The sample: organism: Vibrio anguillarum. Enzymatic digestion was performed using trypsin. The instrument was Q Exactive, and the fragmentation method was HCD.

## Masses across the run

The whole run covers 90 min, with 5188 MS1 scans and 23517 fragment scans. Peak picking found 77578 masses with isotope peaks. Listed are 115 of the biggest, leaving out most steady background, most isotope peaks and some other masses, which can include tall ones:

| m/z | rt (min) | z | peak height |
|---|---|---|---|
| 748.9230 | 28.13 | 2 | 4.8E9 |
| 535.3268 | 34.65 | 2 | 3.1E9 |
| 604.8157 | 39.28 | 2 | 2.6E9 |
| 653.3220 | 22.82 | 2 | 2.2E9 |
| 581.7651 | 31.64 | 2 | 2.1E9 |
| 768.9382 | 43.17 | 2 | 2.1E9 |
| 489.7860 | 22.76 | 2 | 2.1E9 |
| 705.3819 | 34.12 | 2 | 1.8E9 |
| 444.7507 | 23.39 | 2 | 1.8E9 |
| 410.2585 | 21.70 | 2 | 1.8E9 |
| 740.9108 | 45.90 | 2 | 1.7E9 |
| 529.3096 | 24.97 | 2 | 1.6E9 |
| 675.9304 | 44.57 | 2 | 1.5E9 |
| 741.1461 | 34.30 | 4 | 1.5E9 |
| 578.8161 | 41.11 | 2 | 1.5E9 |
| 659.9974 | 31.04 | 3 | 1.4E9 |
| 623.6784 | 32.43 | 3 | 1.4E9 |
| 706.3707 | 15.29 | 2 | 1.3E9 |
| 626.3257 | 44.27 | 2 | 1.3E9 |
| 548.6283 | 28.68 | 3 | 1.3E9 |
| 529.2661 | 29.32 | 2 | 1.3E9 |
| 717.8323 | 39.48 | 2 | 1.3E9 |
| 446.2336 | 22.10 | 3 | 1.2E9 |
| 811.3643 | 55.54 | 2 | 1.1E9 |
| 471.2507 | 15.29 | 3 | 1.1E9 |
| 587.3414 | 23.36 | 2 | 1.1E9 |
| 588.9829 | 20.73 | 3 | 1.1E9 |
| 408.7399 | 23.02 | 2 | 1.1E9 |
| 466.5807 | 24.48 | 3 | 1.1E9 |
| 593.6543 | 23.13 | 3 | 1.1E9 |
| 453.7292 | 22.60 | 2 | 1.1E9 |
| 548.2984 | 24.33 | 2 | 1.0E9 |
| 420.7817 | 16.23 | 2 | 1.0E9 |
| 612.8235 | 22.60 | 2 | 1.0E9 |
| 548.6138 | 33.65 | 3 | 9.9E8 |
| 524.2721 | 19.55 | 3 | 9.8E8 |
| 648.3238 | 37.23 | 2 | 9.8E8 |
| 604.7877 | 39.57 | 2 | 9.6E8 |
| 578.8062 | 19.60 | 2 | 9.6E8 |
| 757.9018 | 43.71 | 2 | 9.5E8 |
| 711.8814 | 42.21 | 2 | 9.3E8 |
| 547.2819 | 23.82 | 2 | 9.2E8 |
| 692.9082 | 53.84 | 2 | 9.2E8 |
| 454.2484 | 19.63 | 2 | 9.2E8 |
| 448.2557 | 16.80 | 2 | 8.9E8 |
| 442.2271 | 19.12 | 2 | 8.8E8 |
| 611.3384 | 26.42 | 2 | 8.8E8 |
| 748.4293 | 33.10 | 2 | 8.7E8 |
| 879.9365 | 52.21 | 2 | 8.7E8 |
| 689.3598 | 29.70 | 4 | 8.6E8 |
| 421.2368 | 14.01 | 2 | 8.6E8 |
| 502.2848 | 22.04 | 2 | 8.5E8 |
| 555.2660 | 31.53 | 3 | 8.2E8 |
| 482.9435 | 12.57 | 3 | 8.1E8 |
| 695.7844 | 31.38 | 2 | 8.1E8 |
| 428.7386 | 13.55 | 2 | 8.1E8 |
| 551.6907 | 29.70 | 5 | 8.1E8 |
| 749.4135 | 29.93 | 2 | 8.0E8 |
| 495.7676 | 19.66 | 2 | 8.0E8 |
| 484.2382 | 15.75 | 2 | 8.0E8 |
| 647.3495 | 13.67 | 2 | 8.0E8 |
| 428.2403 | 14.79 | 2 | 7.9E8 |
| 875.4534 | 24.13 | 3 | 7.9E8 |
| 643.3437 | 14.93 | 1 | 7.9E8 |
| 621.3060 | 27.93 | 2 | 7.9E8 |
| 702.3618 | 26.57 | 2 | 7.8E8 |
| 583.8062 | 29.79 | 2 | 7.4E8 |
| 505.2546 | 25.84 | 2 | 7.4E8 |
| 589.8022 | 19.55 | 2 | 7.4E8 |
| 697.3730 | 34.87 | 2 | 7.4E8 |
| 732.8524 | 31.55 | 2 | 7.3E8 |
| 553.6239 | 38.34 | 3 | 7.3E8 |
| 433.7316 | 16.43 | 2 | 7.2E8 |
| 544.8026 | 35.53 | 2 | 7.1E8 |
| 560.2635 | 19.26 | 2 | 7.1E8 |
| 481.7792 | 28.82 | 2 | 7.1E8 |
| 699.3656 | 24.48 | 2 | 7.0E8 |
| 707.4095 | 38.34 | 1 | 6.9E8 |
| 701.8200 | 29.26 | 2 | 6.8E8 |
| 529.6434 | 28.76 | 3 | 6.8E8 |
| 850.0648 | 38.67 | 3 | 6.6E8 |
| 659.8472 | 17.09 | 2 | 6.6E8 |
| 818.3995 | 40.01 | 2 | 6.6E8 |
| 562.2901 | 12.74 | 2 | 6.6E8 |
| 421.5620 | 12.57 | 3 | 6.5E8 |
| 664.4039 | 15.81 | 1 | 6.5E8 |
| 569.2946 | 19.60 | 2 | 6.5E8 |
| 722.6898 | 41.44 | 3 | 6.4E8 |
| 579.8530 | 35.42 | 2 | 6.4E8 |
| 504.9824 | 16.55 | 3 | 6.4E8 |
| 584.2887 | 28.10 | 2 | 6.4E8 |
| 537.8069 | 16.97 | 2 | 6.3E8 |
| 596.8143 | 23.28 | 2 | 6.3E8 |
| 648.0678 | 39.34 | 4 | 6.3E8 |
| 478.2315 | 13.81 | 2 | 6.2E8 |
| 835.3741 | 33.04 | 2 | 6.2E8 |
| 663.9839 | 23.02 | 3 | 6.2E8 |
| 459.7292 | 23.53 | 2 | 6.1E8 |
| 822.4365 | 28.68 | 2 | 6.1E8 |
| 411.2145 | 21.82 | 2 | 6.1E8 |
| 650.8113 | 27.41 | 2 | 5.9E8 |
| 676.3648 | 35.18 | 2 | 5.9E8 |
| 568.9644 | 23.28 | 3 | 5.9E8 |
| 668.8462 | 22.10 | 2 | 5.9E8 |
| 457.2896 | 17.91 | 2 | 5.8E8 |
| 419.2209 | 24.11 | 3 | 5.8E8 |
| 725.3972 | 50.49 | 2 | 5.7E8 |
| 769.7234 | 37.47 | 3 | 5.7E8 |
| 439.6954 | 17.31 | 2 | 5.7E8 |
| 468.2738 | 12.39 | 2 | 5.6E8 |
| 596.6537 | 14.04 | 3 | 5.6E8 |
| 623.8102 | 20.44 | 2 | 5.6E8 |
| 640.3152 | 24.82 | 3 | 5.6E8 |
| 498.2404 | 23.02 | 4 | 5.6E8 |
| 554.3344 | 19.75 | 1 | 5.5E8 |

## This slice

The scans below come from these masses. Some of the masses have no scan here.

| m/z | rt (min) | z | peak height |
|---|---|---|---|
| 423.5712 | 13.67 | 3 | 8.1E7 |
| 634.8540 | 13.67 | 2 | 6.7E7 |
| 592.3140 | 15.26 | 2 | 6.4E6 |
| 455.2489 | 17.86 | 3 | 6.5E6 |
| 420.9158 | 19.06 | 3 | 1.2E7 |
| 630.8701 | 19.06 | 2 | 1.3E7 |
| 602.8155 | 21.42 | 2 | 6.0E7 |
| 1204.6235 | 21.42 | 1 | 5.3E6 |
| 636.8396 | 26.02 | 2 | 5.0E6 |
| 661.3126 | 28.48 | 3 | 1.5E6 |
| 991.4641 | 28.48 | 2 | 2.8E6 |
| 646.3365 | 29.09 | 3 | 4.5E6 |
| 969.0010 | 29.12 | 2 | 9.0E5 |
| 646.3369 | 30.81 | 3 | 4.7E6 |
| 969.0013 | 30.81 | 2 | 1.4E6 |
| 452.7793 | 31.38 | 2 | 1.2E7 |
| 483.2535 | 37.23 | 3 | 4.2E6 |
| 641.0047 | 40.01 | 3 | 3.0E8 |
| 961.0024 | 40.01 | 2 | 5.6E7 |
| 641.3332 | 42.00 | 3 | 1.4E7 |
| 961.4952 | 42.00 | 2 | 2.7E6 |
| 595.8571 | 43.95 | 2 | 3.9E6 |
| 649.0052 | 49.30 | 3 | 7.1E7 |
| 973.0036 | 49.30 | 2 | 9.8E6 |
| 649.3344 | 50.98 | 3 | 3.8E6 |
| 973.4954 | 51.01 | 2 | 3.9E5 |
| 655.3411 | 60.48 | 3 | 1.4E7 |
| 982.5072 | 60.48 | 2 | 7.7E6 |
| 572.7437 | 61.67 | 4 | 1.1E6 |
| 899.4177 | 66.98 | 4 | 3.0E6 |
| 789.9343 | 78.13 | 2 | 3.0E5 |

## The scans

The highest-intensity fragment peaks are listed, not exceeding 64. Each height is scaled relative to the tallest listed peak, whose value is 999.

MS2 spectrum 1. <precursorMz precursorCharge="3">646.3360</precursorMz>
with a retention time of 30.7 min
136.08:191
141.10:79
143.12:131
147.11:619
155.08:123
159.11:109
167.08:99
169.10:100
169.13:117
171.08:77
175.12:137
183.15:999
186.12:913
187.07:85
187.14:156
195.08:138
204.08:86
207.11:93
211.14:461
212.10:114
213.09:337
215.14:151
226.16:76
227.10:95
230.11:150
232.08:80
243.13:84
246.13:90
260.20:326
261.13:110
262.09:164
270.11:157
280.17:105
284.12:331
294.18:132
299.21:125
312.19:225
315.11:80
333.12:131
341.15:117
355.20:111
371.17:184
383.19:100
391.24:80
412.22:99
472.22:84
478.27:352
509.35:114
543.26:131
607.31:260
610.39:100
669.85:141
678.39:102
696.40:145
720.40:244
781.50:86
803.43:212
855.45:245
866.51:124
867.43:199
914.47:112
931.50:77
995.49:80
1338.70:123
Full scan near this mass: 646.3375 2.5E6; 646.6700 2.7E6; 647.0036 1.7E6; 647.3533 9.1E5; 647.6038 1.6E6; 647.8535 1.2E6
Best candidate: IGKPITC(+57.02)ATQM(+15.99)LESMIK
Posterior probability: 99%
Labelled peaks: y1 at 147.11 | y2 at 260.20 | y3 at 391.24 | y4 at 478.27 | y5 at 607.31 | y6 at 720.40 | y7 at 867.43 | y8 at 995.49 | b3 at 299.21 | b5 at 509.35 | b6 at 610.39 | y7-CH4SO at 803.43 | y8-CH4SO at 931.50 | b3-H2O++ at 141.10 | a2 at 143.12 | int(PIT-H2O) at 294.18 | int(PIT) at 312.19 | int(TC(+57.02)A-H2O) at 315.11 | int(TC(+57.02)A) at 333.12 | int(PITC(+57.02)) at 472.22 | int(PITC(+57.02)A) at 543.26

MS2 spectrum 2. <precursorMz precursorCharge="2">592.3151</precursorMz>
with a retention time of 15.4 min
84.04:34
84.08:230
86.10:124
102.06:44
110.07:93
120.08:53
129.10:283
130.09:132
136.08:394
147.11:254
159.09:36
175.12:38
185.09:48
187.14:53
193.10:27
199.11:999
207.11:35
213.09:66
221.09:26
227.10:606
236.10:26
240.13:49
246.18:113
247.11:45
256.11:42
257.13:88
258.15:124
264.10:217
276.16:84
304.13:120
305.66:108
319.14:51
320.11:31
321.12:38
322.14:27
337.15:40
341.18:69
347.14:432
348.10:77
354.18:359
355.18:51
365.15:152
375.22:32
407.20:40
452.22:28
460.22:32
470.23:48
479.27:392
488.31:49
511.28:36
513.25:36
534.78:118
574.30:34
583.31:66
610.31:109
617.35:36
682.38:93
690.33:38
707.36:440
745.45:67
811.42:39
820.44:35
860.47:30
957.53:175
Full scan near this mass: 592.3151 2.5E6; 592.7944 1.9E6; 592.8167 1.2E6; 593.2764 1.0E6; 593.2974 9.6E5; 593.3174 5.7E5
Best candidate: PEPDKELVEK
Posterior probability: 99%
Labelled peaks: y1 at 147.11 | y2 at 276.16 | y3 at 375.22 | y4 at 488.31 | y5 at 617.35 | y6 at 745.45 | y7 at 860.47 | y8 at 957.53 | y8++ at 479.27 | b2 at 227.10 | y1-H2O at 129.10 | y1-NH3 at 130.09 | y2-H2O at 258.15 | y9-H2O++ at 534.78 | a2 at 199.11 | parent-H2O++ at 583.31 | int(PD-CO) at 185.09 | int(PD) at 213.09 | int(PDK) at 341.18 | int(EPDK) at 470.23 | int(PDKELV) at 682.38 | immonium E-H2O at 84.04 | immonium K-NH3 at 84.08 | immonium L/I at 86.10 | immonium E at 102.06

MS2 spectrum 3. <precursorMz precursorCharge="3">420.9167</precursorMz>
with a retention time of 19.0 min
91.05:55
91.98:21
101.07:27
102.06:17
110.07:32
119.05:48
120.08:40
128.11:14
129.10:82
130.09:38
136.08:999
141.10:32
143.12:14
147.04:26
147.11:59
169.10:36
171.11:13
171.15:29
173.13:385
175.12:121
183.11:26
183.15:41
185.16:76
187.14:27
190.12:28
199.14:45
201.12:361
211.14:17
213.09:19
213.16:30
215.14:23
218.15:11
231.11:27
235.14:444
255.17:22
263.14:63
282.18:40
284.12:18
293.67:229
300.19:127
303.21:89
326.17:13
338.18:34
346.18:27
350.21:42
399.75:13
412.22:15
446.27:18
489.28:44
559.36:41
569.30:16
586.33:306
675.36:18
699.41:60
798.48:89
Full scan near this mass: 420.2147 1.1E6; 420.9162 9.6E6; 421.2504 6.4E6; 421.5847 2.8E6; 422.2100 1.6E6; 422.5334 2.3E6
Best candidate: YVTVVLPGEKR
Posterior probability: 99%
Labelled peaks: y1 at 175.12 | y2 at 303.21 | y4 at 489.28 | y5 at 586.33 | y5++ at 293.67 | y6 at 699.41 | y6++ at 350.21 | y7 at 798.48 | y7++ at 399.75 | b2 at 263.14 | y5-NH3 at 569.30 | b3-H2O at 346.18 | a2 at 235.14 | int(VV-CO) at 171.15 | int(VT-CO) at 173.13 | int(VT-H2O) at 183.11 | int(LP-CO) at 183.15 | int(VL-CO) at 185.16 | int(VV) at 199.14 | int(VT) at 201.12 | int(LP) at 211.14 | int(VL) at 213.16 | int(VTV-H2O) at 282.18 | int(PGE) at 284.12 | int(VTV) at 300.19 | int(PGEK) at 412.22 | immonium E at 102.06 | immonium Y at 136.08

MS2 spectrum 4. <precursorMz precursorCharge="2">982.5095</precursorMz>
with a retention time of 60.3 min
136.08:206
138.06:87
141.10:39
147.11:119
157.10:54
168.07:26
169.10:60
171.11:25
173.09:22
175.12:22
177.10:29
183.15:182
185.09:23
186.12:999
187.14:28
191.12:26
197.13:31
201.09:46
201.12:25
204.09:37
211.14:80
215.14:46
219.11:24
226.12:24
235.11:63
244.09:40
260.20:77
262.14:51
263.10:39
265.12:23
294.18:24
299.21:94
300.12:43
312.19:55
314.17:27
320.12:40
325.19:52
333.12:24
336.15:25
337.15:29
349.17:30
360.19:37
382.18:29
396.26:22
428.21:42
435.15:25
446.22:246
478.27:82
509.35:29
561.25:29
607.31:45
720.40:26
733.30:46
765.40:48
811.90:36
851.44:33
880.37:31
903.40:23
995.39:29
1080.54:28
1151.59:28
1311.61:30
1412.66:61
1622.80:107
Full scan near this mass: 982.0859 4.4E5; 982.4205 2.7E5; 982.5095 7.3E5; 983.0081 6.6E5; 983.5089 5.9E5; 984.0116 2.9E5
Against scan 1, the neutral mass is about 27.02 Da heavier. Shared peaks include scan 1's y1, y2, y4, y5 and y6.
Best candidate: (+43.01)-IGKPITC(+57.02)ATQMLESMIK
Posterior probability: 90%
Labelled peaks: y1 at 147.11 | y2 at 260.20 | y4 at 478.27 | y5 at 607.31 | y6 at 720.40 | y7 at 851.44 | y9 at 1080.54 | y10 at 1151.59 | y11 at 1311.61 | y12 at 1412.66 | y14 at 1622.80 | y14++ at 811.90 | b1 at 157.10 | b3-NH3 at 325.19 | a2 at 186.12 | int(AT) at 173.09 | int(PI-CO) at 183.15 | int(IT-CO) at 187.14 | int(IT-H2O) at 197.13 | int(PI) at 211.14 | int(IT) at 215.14 | int(PIT-H2O) at 294.18 | int(PIT) at 312.19 | int(TC(+57.02)A) at 333.12 | int(GKPI) at 396.26

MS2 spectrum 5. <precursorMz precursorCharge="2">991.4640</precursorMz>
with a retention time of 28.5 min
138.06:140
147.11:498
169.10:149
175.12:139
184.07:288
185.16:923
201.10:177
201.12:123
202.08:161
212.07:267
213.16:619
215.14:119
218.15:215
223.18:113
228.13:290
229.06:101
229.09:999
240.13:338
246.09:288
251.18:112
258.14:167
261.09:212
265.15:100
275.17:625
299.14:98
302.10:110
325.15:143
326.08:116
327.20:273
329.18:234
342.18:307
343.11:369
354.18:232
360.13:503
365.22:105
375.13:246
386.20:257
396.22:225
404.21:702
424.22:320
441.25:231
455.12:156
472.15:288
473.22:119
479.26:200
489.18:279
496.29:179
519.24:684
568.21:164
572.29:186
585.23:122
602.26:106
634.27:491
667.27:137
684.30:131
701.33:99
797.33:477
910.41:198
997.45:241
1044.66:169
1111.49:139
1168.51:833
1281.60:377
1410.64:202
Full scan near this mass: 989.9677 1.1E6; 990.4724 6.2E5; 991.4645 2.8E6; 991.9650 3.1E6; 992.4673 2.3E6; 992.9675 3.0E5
Best candidate: VLNNMEIGNSLYDDEGAK
Posterior probability: 99%
Labelled peaks: y1 at 147.11 | y2 at 218.15 | y3 at 275.17 | y4 at 404.21 | y5 at 519.24 | y6 at 634.27 | y7 at 797.33 | y8 at 910.41 | y9 at 997.45 | y10 at 1111.49 | y11 at 1168.51 | y12 at 1281.60 | y13 at 1410.64 | b2 at 213.16 | b3 at 327.20 | b4 at 441.25 | b5 at 572.29 | b6 at 701.33 | y2-NH3 at 201.12 | y3-NH3 at 258.14 | y4-H2O at 386.20 | b4-NH3 at 424.22 | b6-NH3 at 684.30 | a2 at 185.16 | int(NS-H2O) at 184.07 | int(NN-CO) at 201.10 | int(NS) at 202.08 | int(LN) at 228.13 | int(NN) at 229.09 | int(NM) at 246.09 | int(ME) at 261.09 | int(DEG) at 302.10 | int(LNN) at 342.18 | int(NNM) at 360.13 | int(NME) at 375.13 | int(LNNM) at 473.22 | int(NNME) at 489.18

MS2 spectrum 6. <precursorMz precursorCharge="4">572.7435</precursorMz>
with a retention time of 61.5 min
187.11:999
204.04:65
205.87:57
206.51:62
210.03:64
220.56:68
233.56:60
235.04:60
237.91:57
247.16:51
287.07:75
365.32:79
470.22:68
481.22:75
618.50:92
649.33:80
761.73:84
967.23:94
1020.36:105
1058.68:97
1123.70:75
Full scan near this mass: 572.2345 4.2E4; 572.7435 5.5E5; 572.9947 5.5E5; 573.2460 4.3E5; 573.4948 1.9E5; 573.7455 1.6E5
Best candidate: unidentified

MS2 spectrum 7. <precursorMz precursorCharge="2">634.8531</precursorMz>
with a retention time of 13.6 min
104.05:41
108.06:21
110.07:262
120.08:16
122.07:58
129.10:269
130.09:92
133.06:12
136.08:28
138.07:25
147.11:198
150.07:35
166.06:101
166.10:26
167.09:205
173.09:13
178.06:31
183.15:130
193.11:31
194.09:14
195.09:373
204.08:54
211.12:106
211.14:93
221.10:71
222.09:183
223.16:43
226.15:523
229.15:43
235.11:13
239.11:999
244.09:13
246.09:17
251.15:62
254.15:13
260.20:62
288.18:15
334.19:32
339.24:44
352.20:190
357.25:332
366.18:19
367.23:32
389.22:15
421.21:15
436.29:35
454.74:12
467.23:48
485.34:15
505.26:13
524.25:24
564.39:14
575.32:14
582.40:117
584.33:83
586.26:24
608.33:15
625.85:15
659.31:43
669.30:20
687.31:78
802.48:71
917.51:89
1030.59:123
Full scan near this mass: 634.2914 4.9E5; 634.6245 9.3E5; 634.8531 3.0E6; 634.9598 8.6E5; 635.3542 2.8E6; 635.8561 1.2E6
Best candidate: THLDGYPKPLK
Posterior probability: 99%
Labelled peaks: y1 at 147.11 | y2 at 260.20 | y3 at 357.25 | y4 at 485.34 | y5 at 582.40 | y7 at 802.48 | y8 at 917.51 | y9 at 1030.59 | y10++ at 584.33 | b2 at 239.11 | b3 at 352.20 | b4 at 467.23 | b5 at 524.25 | b6 at 687.31 | b9++ at 505.26 | y1-H2O at 129.10 | y1-NH3 at 130.09 | y3-H2O at 339.24 | y10-H2O++ at 575.32 | b2-H2O at 221.10 | b3-H2O at 334.19 | b6-H2O at 669.30 | a2 at 211.12 | a6 at 659.31 | parent-H2O++ at 625.85 | int(PL-CO) at 183.15 | int(PL) at 211.14 | int(HL-CO) at 223.16 | int(PK) at 226.15 | int(HL) at 251.15 | int(HLD) at 366.18 | int(YPK) at 389.22 | int(PKPL) at 436.29 | immonium H at 110.07 | immonium Y at 136.08

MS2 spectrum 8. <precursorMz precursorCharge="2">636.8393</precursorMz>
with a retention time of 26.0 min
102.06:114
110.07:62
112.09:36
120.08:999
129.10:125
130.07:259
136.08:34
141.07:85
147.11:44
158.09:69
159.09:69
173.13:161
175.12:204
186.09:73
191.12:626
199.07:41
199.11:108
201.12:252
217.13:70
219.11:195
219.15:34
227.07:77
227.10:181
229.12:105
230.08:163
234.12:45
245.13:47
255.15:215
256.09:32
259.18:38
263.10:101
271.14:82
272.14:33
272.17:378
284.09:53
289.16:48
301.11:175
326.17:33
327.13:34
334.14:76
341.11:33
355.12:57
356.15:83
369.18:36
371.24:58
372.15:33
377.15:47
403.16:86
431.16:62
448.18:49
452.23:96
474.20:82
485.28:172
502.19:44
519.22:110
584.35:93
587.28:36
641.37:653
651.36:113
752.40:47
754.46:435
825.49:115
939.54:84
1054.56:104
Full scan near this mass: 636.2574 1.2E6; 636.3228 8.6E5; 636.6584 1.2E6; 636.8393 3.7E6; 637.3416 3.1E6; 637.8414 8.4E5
Best candidate: AFDNALGVNVPR
Posterior probability: 99%
Labelled peaks: y1 at 175.12 | y2 at 272.17 | y3 at 371.24 | y4 at 485.28 | y5 at 584.35 | y6 at 641.37 | y7 at 754.46 | y8 at 825.49 | y9 at 939.54 | y10 at 1054.56 | b2 at 219.11 | b3 at 334.14 | b4 at 448.18 | b5 at 519.22 | y1-NH3 at 158.09 | y2-NH3 at 255.15 | b4-NH3 at 431.16 | b5-NH3 at 502.19 | a2 at 191.12 | int(NA) at 186.09 | int(DN) at 230.08 | int(FD) at 263.10 | int(GVN) at 271.14 | int(DNA) at 301.11 | int(FDN) at 377.15 | immonium R-NH3 at 112.09 | immonium F at 120.08

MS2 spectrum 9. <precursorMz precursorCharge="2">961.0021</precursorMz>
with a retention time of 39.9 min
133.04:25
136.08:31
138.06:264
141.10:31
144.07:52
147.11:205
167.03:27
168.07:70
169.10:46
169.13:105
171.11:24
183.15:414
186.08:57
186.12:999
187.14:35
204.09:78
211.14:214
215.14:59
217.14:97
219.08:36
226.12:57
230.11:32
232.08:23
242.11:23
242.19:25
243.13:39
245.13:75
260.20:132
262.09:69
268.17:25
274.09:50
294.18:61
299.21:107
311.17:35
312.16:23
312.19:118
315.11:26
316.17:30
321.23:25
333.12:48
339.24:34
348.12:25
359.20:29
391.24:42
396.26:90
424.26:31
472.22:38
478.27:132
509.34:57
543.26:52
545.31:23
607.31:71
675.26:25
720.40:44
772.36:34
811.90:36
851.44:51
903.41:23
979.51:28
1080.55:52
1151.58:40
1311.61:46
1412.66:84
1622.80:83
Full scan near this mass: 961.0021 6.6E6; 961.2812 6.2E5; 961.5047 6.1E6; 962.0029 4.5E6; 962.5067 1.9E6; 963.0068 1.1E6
Against scan 1, this peptide measures about 16.00 Da lighter. Shared peaks include scan 1's b3, b5, y1, y2, y3, y4, y5 and y6. Moved by the same mass: that scan's y7 to 851.44.
Best candidate: IGKPITC(+57.02)ATQMLESMIK
Posterior probability: 99%
Labelled peaks: y1 at 147.11 | y2 at 260.20 | y3 at 391.24 | y4 at 478.27 | y5 at 607.31 | y6 at 720.40 | y7 at 851.44 | y9 at 1080.55 | y10 at 1151.58 | y11 at 1311.61 | y12 at 1412.66 | y14 at 1622.80 | y14++ at 811.90 | b2 at 171.11 | b3 at 299.21 | b4 at 396.26 | b5 at 509.34 | y2-H2O at 242.19 | int(PIT-H2O) at 294.18 | int(PIT) at 312.19 | int(TC(+57.02)A-H2O) at 315.11 | int(TC(+57.02)A) at 333.12 | int(KPI) at 339.24 | int(ESM) at 348.12 | int(PITC(+57.02)) at 472.22 | int(PITC(+57.02)A) at 543.26 | immonium C(cam) at 133.04

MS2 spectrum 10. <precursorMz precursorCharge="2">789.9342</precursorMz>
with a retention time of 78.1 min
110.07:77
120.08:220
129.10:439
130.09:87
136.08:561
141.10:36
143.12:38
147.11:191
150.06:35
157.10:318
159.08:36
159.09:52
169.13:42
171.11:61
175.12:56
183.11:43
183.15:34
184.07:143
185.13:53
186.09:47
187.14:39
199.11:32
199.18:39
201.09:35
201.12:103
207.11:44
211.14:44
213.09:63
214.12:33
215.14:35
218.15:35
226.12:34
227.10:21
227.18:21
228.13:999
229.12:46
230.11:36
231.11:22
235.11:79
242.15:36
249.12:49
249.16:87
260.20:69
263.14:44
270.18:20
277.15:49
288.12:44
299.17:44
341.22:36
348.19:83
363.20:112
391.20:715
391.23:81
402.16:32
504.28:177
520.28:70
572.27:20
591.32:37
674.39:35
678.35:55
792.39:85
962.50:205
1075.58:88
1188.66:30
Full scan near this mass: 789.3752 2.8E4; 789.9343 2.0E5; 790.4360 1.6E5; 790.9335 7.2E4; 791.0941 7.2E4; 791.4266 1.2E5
Best candidate: (+43.01)-IAYLLGLNSAEMLK
Posterior probability: 90%
Labelled peaks: y1 at 147.11 | y2 at 260.20 | y3 at 391.23 | y4 at 520.28 | y5 at 591.32 | y6 at 678.35 | y7 at 792.39 | y9 at 962.50 | y10 at 1075.58 | y11 at 1188.66 | b1 at 157.10 | b2 at 228.13 | b3 at 391.20 | b4 at 504.28 | b6 at 674.39 | y1-NH3 at 130.09 | a1 at 129.10 | a3 at 363.20 | int(LG-CO) at 143.12 | int(SA) at 159.08 | int(LG) at 171.11 | int(LL-CO) at 199.18 | int(AE) at 201.09 | int(AY-CO) at 207.11 | int(LL) at 227.18 | int(AY) at 235.11 | int(YL-CO) at 249.16 | int(YL) at 277.15 | int(SAE) at 288.12 | int(AYL) at 348.19 | int(NSAE) at 402.16 | immonium Y at 136.08

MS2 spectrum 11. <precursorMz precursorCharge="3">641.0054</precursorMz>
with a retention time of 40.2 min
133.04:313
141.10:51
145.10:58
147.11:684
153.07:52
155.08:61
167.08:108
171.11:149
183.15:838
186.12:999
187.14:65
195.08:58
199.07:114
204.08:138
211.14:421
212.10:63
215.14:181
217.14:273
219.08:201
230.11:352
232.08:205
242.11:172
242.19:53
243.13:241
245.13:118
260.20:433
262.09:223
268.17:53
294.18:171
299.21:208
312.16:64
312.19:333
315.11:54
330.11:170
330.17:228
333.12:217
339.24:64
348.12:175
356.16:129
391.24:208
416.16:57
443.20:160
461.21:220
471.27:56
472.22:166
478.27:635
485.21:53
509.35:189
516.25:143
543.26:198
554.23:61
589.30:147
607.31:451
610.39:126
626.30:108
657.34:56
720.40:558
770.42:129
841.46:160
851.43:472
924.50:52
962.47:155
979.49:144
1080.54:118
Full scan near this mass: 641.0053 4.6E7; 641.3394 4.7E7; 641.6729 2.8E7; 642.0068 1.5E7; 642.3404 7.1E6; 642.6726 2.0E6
Same neutral mass as scan 9, in a different charge state and at about the same time. Recurring here: scan 9's y1, y2, y3, y4, y5, y6, y7 and y9.
Best candidate: IGKPITC(+57.02)ATQMLESMIK
Posterior probability: 99%
Labelled peaks: y1 at 147.11 | y2 at 260.20 | y3 at 391.24 | y4 at 478.27 | y5 at 607.31 | y6 at 720.40 | y7 at 851.43 | y8 at 979.49 | y9 at 1080.54 | b2 at 171.11 | b3 at 299.21 | b5 at 509.35 | b6 at 610.39 | b7 at 770.42 | b8 at 841.46 | y2-H2O at 242.19 | y5-H2O at 589.30 | y8-NH3 at 962.47 | b3-H2O++ at 141.10 | b9-H2O at 924.50 | int(PIT-H2O) at 294.18 | int(LES-H2O) at 312.16 | int(PIT) at 312.19 | int(TC(+57.02)A-H2O) at 315.11 | int(ESM-H2O) at 330.11 | int(LES) at 330.17 | int(TC(+57.02)A) at 333.12 | int(KPI) at 339.24 | int(ESM) at 348.12 | int(MLES) at 461.21 | int(PITC(+57.02)) at 472.22 | int(PITC(+57.02)A) at 543.26 | immonium C(cam) at 133.04

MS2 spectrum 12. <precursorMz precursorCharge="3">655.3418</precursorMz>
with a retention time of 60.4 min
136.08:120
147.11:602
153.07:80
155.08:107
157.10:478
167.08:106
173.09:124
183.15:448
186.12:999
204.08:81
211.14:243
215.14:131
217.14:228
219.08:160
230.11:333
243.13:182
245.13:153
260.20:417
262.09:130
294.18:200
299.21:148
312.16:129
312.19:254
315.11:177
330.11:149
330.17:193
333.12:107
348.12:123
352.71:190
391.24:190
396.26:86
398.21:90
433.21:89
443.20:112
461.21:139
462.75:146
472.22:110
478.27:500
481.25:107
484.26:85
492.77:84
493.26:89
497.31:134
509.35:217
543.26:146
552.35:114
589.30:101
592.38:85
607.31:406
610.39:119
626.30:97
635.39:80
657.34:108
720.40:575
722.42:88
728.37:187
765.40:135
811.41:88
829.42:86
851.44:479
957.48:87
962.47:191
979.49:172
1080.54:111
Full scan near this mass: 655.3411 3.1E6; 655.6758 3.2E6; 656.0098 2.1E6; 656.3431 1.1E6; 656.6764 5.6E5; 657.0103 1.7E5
Same neutral mass and time as scan 4, whose y2, y4, y5, y6, y7 and y9 recur. So this is probably the same peptide, although on its own this scan gives no match.
Best candidate: no confident match

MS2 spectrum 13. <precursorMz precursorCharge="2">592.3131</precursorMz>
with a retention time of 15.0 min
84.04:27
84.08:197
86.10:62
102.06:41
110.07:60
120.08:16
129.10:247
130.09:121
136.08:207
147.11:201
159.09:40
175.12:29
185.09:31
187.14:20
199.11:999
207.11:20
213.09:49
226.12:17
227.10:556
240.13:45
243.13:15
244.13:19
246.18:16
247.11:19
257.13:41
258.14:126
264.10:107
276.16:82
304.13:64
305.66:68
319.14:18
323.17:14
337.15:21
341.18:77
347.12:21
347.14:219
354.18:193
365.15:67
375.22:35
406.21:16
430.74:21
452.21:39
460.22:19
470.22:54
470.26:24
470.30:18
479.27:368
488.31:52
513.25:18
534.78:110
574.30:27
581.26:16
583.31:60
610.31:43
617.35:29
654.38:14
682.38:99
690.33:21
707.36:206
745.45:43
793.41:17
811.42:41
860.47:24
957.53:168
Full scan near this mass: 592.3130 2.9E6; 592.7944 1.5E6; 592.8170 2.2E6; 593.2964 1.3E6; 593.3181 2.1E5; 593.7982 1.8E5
Same precursor as scan 2 and at about the same time. The peaks in common include that scan's y2, y3, y4, y5, y6, y7, y8 and y8++.
Best candidate: PEPDKELVEK
Posterior probability: 99%
Labelled peaks: y1 at 147.11 | y2 at 276.16 | y3 at 375.22 | y4 at 488.31 | y5 at 617.35 | y6 at 745.45 | y7 at 860.47 | y7++ at 430.74 | y8 at 957.53 | y8++ at 479.27 | b2 at 227.10 | y1-H2O at 129.10 | y1-NH3 at 130.09 | y2-H2O at 258.14 | y4-H2O at 470.30 | y8-H2O++ at 470.26 | y9-H2O++ at 534.78 | a2 at 199.11 | parent-H2O++ at 583.31 | int(PD-CO) at 185.09 | int(PD) at 213.09 | int(EL) at 243.13 | int(DK) at 244.13 | int(PDK) at 341.18 | int(EPDK) at 470.22 | int(PDKELV) at 682.38 | immonium E-H2O at 84.04 | immonium K-NH3 at 84.08 | immonium L/I at 86.10 | immonium E at 102.06

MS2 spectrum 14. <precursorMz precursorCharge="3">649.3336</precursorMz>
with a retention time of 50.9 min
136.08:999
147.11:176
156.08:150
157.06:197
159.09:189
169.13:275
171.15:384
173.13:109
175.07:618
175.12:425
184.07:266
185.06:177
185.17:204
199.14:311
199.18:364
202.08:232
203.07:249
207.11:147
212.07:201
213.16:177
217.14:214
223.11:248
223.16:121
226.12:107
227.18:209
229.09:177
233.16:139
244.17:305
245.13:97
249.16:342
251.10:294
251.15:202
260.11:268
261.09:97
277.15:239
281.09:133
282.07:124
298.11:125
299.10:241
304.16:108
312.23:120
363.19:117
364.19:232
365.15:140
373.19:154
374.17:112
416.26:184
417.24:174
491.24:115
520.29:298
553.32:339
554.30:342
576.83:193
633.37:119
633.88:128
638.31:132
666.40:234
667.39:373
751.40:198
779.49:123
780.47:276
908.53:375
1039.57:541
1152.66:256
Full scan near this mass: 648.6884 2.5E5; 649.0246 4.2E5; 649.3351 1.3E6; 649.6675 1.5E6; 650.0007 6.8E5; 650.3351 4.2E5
Best candidate: DSNNSYLIMQILHLQ(+0.98)R
Posterior probability: 95%
Labelled peaks: y1 at 175.12 | y2 at 304.16 | y3 at 417.24 | y4 at 554.30 | y5 at 667.39 | y6 at 780.47 | y7 at 908.53 | y8 at 1039.57 | y8++ at 520.29 | y9 at 1152.66 | y9++ at 576.83 | y10++ at 633.37 | b2 at 203.07 | b2-H2O at 185.06 | b3-H2O at 299.10 | a2 at 175.07 | int(SYL) at 364.19 | int(NSY) at 365.15 | int(IMQ) at 373.19 | immonium Y at 136.08 | y10++ 13C at 633.88

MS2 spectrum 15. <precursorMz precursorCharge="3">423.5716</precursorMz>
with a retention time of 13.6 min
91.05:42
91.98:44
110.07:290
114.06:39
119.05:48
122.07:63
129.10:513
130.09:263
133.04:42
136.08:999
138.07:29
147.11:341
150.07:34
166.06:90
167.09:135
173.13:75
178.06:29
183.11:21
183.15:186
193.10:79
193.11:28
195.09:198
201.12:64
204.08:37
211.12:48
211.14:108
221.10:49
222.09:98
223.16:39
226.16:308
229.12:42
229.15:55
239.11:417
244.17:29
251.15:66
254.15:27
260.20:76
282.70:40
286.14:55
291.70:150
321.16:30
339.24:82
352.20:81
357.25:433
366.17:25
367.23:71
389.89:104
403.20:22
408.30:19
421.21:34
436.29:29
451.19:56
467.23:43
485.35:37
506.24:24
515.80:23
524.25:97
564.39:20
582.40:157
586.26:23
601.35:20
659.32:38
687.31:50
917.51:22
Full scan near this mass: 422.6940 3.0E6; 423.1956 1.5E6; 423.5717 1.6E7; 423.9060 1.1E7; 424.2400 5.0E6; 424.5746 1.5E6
Same neutral mass as scan 7, at another charge and at about the same time. The peaks in common include that scan's b5, b6, y1, y2, y3, y4, y5 and y8.
Best candidate: THLDGYPKPLK
Posterior probability: 99%
Labelled peaks: y1 at 147.11 | y2 at 260.20 | y3 at 357.25 | y4 at 485.35 | y5 at 582.40 | y5++ at 291.70 | y8 at 917.51 | y9++ at 515.80 | y10+++ at 389.89 | b2 at 239.11 | b3 at 352.20 | b4 at 467.23 | b5 at 524.25 | b6 at 687.31 | y1-H2O at 129.10 | y1-NH3 at 130.09 | y3-H2O at 339.24 | b2-H2O at 221.10 | b5-H2O at 506.24 | a2 at 211.12 | a6 at 659.32 | int(PL-CO) at 183.15 | int(LD-CO) at 201.12 | int(PL) at 211.14 | int(HL-CO) at 223.16 | int(PK) at 226.16 | int(LD) at 229.12 | int(HL) at 251.15 | int(LDG) at 286.14 | int(PKPL) at 436.29 | immonium H at 110.07 | immonium Y at 136.08

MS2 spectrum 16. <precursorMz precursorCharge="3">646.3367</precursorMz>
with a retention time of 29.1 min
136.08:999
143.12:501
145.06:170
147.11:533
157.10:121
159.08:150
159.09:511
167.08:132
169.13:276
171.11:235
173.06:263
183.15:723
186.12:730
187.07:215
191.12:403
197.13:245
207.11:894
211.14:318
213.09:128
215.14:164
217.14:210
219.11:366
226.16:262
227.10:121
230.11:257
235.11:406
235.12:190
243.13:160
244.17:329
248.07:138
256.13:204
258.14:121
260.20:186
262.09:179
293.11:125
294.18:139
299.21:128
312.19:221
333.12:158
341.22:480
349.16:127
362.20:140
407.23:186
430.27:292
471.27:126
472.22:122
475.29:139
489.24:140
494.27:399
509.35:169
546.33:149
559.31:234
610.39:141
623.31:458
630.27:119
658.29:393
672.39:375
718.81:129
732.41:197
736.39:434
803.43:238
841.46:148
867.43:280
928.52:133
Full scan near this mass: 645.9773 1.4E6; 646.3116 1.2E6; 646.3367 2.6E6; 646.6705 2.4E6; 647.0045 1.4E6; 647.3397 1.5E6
The same precursor as scan 1, but 2 min earlier. A modification may sit on another residue here, which would move the fragments between the two sites. Shared peaks include scan 1's b3, b5, b6, y1, y2 and y7.
Best candidate: IGKPITC(+57.02)ATQMLESM(+15.99)IK
Posterior probability: 99%
Labelled peaks: y1 at 147.11 | y2 at 260.20 | y3 at 407.23 | y4 at 494.27 | y5 at 623.31 | y6 at 736.39 | y7 at 867.43 | b2 at 171.11 | b3 at 299.21 | b5 at 509.35 | b6 at 610.39 | b8 at 841.46 | y4-CH4SO at 430.27 | y5-CH4SO at 559.31 | y6-CH4SO at 672.39 | y7-CH4SO at 803.43 | y8-H2O++ at 489.24 | a2 at 143.12 | int(PIT-H2O) at 294.18 | int(PIT) at 312.19 | int(TC(+57.02)A) at 333.12 | int(PITC(+57.02)) at 472.22

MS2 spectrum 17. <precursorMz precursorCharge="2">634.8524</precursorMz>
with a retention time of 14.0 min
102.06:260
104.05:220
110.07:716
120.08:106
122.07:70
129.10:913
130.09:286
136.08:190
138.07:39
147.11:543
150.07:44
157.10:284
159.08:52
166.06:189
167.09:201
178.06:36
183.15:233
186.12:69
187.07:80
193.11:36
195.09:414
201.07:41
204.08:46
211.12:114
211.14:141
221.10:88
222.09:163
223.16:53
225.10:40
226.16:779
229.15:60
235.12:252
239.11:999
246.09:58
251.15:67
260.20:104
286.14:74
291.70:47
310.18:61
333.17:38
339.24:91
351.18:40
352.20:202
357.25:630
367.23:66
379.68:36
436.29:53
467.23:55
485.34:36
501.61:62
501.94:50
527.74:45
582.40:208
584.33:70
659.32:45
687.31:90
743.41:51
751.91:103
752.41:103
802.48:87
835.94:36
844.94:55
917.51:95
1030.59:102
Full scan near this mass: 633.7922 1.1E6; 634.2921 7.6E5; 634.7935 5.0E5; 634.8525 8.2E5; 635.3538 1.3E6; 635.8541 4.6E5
Same precursor as scan 7 and at about the same time. The peaks in common include that scan's y2, y3, y4, y5, y7, y8, y9 and y10++.
Best candidate: THLDGYPKPLK
Posterior probability: 99%
Labelled peaks: y1 at 147.11 | y2 at 260.20 | y3 at 357.25 | y4 at 485.34 | y5 at 582.40 | y5++ at 291.70 | y7 at 802.48 | y8 at 917.51 | y9 at 1030.59 | y10++ at 584.33 | b2 at 239.11 | b3 at 352.20 | b4 at 467.23 | b6 at 687.31 | y1-H2O at 129.10 | y1-NH3 at 130.09 | y3-H2O at 339.24 | b2-H2O at 221.10 | a2 at 211.12 | a6 at 659.32 | int(PL-CO) at 183.15 | int(PL) at 211.14 | int(HL-CO) at 223.16 | int(PK) at 226.16 | int(HL) at 251.15 | int(LDG) at 286.14 | int(PKPL) at 436.29 | immonium H at 110.07 | immonium Y at 136.08

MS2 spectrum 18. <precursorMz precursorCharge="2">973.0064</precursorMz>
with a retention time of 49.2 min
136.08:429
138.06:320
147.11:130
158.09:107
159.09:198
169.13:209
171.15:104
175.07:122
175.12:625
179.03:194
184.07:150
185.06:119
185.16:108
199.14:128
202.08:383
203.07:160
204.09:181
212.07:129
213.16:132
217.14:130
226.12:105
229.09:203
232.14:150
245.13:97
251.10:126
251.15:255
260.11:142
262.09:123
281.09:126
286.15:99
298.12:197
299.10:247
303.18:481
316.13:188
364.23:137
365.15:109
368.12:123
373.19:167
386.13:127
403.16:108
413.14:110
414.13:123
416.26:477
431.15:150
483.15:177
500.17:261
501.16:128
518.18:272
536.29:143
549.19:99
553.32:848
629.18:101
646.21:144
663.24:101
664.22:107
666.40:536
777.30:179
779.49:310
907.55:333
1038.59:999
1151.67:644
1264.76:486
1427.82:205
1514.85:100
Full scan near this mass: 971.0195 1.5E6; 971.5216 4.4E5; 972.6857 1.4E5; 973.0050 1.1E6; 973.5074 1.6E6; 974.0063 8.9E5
Compared with scan 14, this peptide measures about 0.98 Da lighter. Shared peaks include that scan's b2 and y1. Moved by the same mass: that scan's y2 to 303.18, y3 to 416.26, y4 to 553.32, y5 to 666.40, y6 to 779.49.
Best candidate: DSNNSYLIMQILHLQR
Posterior probability: 99%
Labelled peaks: y1 at 175.12 | y2 at 303.18 | y3 at 416.26 | y4 at 553.32 | y5 at 666.40 | y6 at 779.49 | y7 at 907.55 | y8 at 1038.59 | y9 at 1151.67 | y10 at 1264.76 | y11 at 1427.82 | y12 at 1514.85 | b2 at 203.07 | b4 at 431.15 | b5 at 518.18 | y1-NH3 at 158.09 | y2-NH3 at 286.15 | y4-NH3 at 536.29 | b2-H2O at 185.06 | b3-H2O at 299.10 | b4-H2O at 413.14 | b4-NH3 at 414.13 | b5-H2O at 500.17 | b5-NH3 at 501.16 | b6-H2O at 663.24 | b6-NH3 at 664.22 | b7-NH3 at 777.30 | a2 at 175.07 | a4 at 403.16 | int(SN-H2O) at 184.07 | int(SN) at 202.08 | int(IM-CO) at 217.14 | int(NN) at 229.09 | int(IM) at 245.13 | int(SY) at 251.10 | int(LH) at 251.15 | int(MQ) at 260.11 | int(SNN-H2O) at 298.12 | int(SNN) at 316.13 | int(ILH) at 364.23 | int(NSY) at 365.15 | int(IMQ) at 373.19 | immonium Y at 136.08

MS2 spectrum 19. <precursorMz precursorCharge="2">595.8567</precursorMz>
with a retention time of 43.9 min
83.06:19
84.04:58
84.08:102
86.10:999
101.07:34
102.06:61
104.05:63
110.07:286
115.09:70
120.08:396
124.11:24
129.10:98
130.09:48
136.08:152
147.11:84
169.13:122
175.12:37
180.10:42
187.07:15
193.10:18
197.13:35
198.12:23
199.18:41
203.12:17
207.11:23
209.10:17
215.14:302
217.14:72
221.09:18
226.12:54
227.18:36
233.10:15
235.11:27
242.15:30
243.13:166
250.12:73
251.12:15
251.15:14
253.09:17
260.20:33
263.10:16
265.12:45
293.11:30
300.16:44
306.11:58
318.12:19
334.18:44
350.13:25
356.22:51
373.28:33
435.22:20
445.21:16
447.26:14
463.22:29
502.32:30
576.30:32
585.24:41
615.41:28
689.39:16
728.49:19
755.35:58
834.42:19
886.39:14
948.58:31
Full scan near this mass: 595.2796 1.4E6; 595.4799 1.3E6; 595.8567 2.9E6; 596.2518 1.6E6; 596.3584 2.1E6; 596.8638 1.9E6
Best candidate: IEGYIIELLK
Posterior probability: 99%
Labelled peaks: y1 at 147.11 | y2 at 260.20 | y3 at 373.28 | y4 at 502.32 | y5 at 615.41 | y6 at 728.49 | y8 at 948.58 | b2 at 243.13 | b3 at 300.16 | b4 at 463.22 | b5 at 576.30 | b6 at 689.39 | y1-H2O at 129.10 | y1-NH3 at 130.09 | b4-H2O at 445.21 | a2 at 215.14 | a4 at 435.22 | int(EG) at 187.07 | int(GY-CO) at 193.10 | int(II-CO) at 199.18 | int(GY) at 221.09 | int(II) at 227.18 | int(GYI) at 334.18 | int(EGY) at 350.13 | int(IIE) at 356.22 | int(GYII) at 447.26 | immonium E-H2O at 84.04 | immonium K-NH3 at 84.08 | immonium L/I at 86.10 | immonium E at 102.06 | immonium Y at 136.08

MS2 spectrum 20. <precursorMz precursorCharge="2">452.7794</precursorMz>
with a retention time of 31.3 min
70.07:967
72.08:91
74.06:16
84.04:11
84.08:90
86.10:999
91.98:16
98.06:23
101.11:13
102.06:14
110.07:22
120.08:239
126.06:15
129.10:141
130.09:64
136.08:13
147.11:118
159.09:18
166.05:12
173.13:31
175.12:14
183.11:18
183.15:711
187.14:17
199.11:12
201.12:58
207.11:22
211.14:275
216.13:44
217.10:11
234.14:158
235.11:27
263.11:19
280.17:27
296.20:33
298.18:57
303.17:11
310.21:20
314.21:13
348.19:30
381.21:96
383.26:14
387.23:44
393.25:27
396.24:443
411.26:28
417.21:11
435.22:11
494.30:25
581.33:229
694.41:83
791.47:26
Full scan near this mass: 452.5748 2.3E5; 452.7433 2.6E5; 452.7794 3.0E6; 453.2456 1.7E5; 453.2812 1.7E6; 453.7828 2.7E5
Best candidate: LPISLFSK
Posterior probability: 99%
Labelled peaks: y1 at 147.11 | y2 at 234.14 | y3 at 381.21 | y4 at 494.30 | y5 at 581.33 | y6 at 694.41 | y7 at 791.47 | y7++ at 396.24 | b2 at 211.14 | b4 at 411.26 | y1-H2O at 129.10 | y1-NH3 at 130.09 | y2-H2O at 216.13 | y7-H2O++ at 387.23 | b4-H2O at 393.25 | a2 at 183.15 | a4 at 383.26 | int(IS-CO) at 173.13 | int(IS-H2O) at 183.11 | int(IS) at 201.12 | int(FS-CO) at 207.11 | int(FS-H2O) at 217.10 | int(FS) at 235.11 | int(PIS-H2O) at 280.17 | int(ISL-H2O) at 296.20 | int(PIS) at 298.18 | int(ISL) at 314.21 | int(SLF) at 348.19 | int(SLFS) at 435.22 | immonium P at 70.07 | immonium K-NH3 at 84.08 | immonium L/I at 86.10 | immonium K at 101.11 | immonium F at 120.08

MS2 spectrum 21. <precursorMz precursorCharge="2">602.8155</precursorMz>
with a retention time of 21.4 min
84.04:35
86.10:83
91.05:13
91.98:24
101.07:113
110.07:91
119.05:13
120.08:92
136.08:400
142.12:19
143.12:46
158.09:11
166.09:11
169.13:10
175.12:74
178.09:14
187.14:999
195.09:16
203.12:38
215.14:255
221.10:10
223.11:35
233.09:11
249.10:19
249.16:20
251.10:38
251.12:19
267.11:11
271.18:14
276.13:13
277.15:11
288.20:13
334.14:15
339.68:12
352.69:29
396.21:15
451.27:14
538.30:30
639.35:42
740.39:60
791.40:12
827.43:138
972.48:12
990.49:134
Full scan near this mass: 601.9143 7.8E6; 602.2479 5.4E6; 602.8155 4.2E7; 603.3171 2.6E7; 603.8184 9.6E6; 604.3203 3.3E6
Best candidate: TLYSTTSYLR
Posterior probability: 99%
Labelled peaks: y1 at 175.12 | y2 at 288.20 | y3 at 451.27 | y4 at 538.30 | y5 at 639.35 | y6 at 740.39 | y7 at 827.43 | y8 at 990.49 | b2 at 215.14 | y1-NH3 at 158.09 | y2-NH3 at 271.18 | y8-H2O at 972.48 | a2 at 187.14 | int(YS-CO) at 223.11 | int(YS-H2O) at 233.09 | int(LY-CO) at 249.16 | int(YS) at 251.10 | int(LY) at 277.15 | immonium L/I at 86.10 | immonium Y at 136.08

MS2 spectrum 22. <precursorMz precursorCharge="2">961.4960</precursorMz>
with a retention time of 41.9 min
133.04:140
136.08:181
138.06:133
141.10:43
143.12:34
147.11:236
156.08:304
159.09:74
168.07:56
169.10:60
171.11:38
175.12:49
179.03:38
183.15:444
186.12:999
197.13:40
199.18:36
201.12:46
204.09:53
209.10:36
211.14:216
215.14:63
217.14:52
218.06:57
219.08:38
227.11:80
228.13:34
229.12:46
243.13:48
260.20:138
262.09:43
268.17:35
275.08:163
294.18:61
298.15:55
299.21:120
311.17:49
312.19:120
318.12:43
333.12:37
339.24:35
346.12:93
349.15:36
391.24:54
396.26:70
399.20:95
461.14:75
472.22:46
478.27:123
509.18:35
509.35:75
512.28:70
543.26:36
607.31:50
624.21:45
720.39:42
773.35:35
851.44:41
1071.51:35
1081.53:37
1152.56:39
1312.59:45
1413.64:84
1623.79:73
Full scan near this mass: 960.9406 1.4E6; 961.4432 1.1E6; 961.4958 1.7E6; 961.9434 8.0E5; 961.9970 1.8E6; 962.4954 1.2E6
Against scan 11, this peptide measures about 0.98 Da heavier. Shared peaks include that scan's b5, y1, y2, y3, y4, y5, y6 and y7. Moved by the same mass: scan 11's y9 to 1081.53.
Best candidate: IGKPITC(+57.02)ATQ(+0.98)MLESMIK
Posterior probability: 98%
Labelled peaks: y1 at 147.11 | y2 at 260.20 | y3 at 391.24 | y4 at 478.27 | y5 at 607.31 | y6 at 720.39 | y7 at 851.44 | y9 at 1081.53 | y10 at 1152.56 | y11 at 1312.59 | y12 at 1413.64 | y14 at 1623.79 | b2 at 171.11 | b3 at 299.21 | b4 at 396.26 | b5 at 509.35 | a2 at 143.12 | int(PIT-H2O) at 294.18 | int(PIT) at 312.19 | int(TC(+57.02)A) at 333.12 | int(KPI) at 339.24 | int(PITC(+57.02)) at 472.22 | int(PITC(+57.02)A) at 543.26 | immonium C(cam) at 133.04

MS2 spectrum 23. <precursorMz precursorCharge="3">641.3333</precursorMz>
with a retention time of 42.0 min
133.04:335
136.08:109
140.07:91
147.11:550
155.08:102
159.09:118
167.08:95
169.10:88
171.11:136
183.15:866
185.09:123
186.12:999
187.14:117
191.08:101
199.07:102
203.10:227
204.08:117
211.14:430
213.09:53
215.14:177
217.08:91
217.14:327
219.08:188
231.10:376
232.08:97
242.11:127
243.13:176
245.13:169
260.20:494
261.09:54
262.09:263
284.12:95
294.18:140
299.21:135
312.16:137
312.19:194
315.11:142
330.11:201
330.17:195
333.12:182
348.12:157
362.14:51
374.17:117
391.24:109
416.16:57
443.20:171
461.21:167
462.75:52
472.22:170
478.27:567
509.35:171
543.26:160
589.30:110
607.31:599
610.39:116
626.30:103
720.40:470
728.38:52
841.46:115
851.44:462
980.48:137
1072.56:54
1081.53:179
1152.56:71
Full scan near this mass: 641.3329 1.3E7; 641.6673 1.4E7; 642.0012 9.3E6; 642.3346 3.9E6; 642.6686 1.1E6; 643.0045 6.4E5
Same neutral mass as scan 22, at another charge and at about the same time. Shared peaks include that scan's y2, y3, y4, y5, y6, y7, y9 and y10.
Best candidate: IGKPITC(+57.02)ATQ(+0.98)MLESMIK
Posterior probability: 99%
Labelled peaks: y1 at 147.11 | y2 at 260.20 | y3 at 391.24 | y4 at 478.27 | y5 at 607.31 | y6 at 720.40 | y7 at 851.44 | y8 at 980.48 | y9 at 1081.53 | y10 at 1152.56 | b2 at 171.11 | b3 at 299.21 | b5 at 509.35 | b6 at 610.39 | b8 at 841.46 | y5-H2O at 589.30 | b9-H2O++ at 462.75 | int(PIT-H2O) at 294.18 | int(LES-H2O) at 312.16 | int(PIT) at 312.19 | int(TC(+57.02)A-H2O) at 315.11 | int(ESM-H2O) at 330.11 | int(LES) at 330.17 | int(TC(+57.02)A) at 333.12 | int(ESM) at 348.12 | int(TQ(+0.98)M) at 362.14 | int(Q(+0.98)ML) at 374.17 | int(MLES) at 461.21 | int(PITC(+57.02)) at 472.22 | int(PITC(+57.02)A) at 543.26 | immonium C(cam) at 133.04

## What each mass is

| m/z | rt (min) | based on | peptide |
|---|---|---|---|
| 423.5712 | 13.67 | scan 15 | THLDGYPKPLK |
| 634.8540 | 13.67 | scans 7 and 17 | THLDGYPKPLK |
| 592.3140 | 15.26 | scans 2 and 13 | PEPDKELVEK |
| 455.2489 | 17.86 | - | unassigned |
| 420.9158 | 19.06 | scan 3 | YVTVVLPGEKR |
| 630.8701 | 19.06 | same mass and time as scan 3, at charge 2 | YVTVVLPGEKR |
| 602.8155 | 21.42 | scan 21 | TLYSTTSYLR |
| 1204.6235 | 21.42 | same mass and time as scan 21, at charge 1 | TLYSTTSYLR |
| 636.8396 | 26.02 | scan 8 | AFDNALGVNVPR |
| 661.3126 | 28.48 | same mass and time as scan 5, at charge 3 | VLNNMEIGNSLYDDEGAK |
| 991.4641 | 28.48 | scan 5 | VLNNMEIGNSLYDDEGAK |
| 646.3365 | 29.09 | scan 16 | IGKPITC(+57.02)ATQMLESM(+15.99)IK |
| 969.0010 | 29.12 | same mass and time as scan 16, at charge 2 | IGKPITC(+57.02)ATQMLESM(+15.99)IK |
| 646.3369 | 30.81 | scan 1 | IGKPITC(+57.02)ATQM(+15.99)LESMIK |
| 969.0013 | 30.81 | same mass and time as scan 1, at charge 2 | IGKPITC(+57.02)ATQM(+15.99)LESMIK |
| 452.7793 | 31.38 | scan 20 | LPISLFSK |
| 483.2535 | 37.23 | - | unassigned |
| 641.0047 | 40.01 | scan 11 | IGKPITC(+57.02)ATQMLESMIK |
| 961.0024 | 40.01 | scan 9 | IGKPITC(+57.02)ATQMLESMIK |
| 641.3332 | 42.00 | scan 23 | IGKPITC(+57.02)ATQ(+0.98)MLESMIK |
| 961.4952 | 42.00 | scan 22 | IGKPITC(+57.02)ATQ(+0.98)MLESMIK |
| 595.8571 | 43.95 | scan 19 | IEGYIIELLK |
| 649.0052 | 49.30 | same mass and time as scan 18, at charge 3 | DSNNSYLIMQILHLQR |
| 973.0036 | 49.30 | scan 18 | DSNNSYLIMQILHLQR |
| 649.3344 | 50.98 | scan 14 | DSNNSYLIMQILHLQ(+0.98)R |
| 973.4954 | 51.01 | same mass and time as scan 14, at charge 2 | DSNNSYLIMQILHLQ(+0.98)R |
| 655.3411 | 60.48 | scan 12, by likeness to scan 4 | (+43.01)-IGKPITC(+57.02)ATQMLESMIK |
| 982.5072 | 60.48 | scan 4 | (+43.01)-IGKPITC(+57.02)ATQMLESMIK |
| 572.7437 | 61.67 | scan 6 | unassigned |
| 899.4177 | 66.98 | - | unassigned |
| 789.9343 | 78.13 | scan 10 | (+43.01)-IAYLLGLNSAEMLK |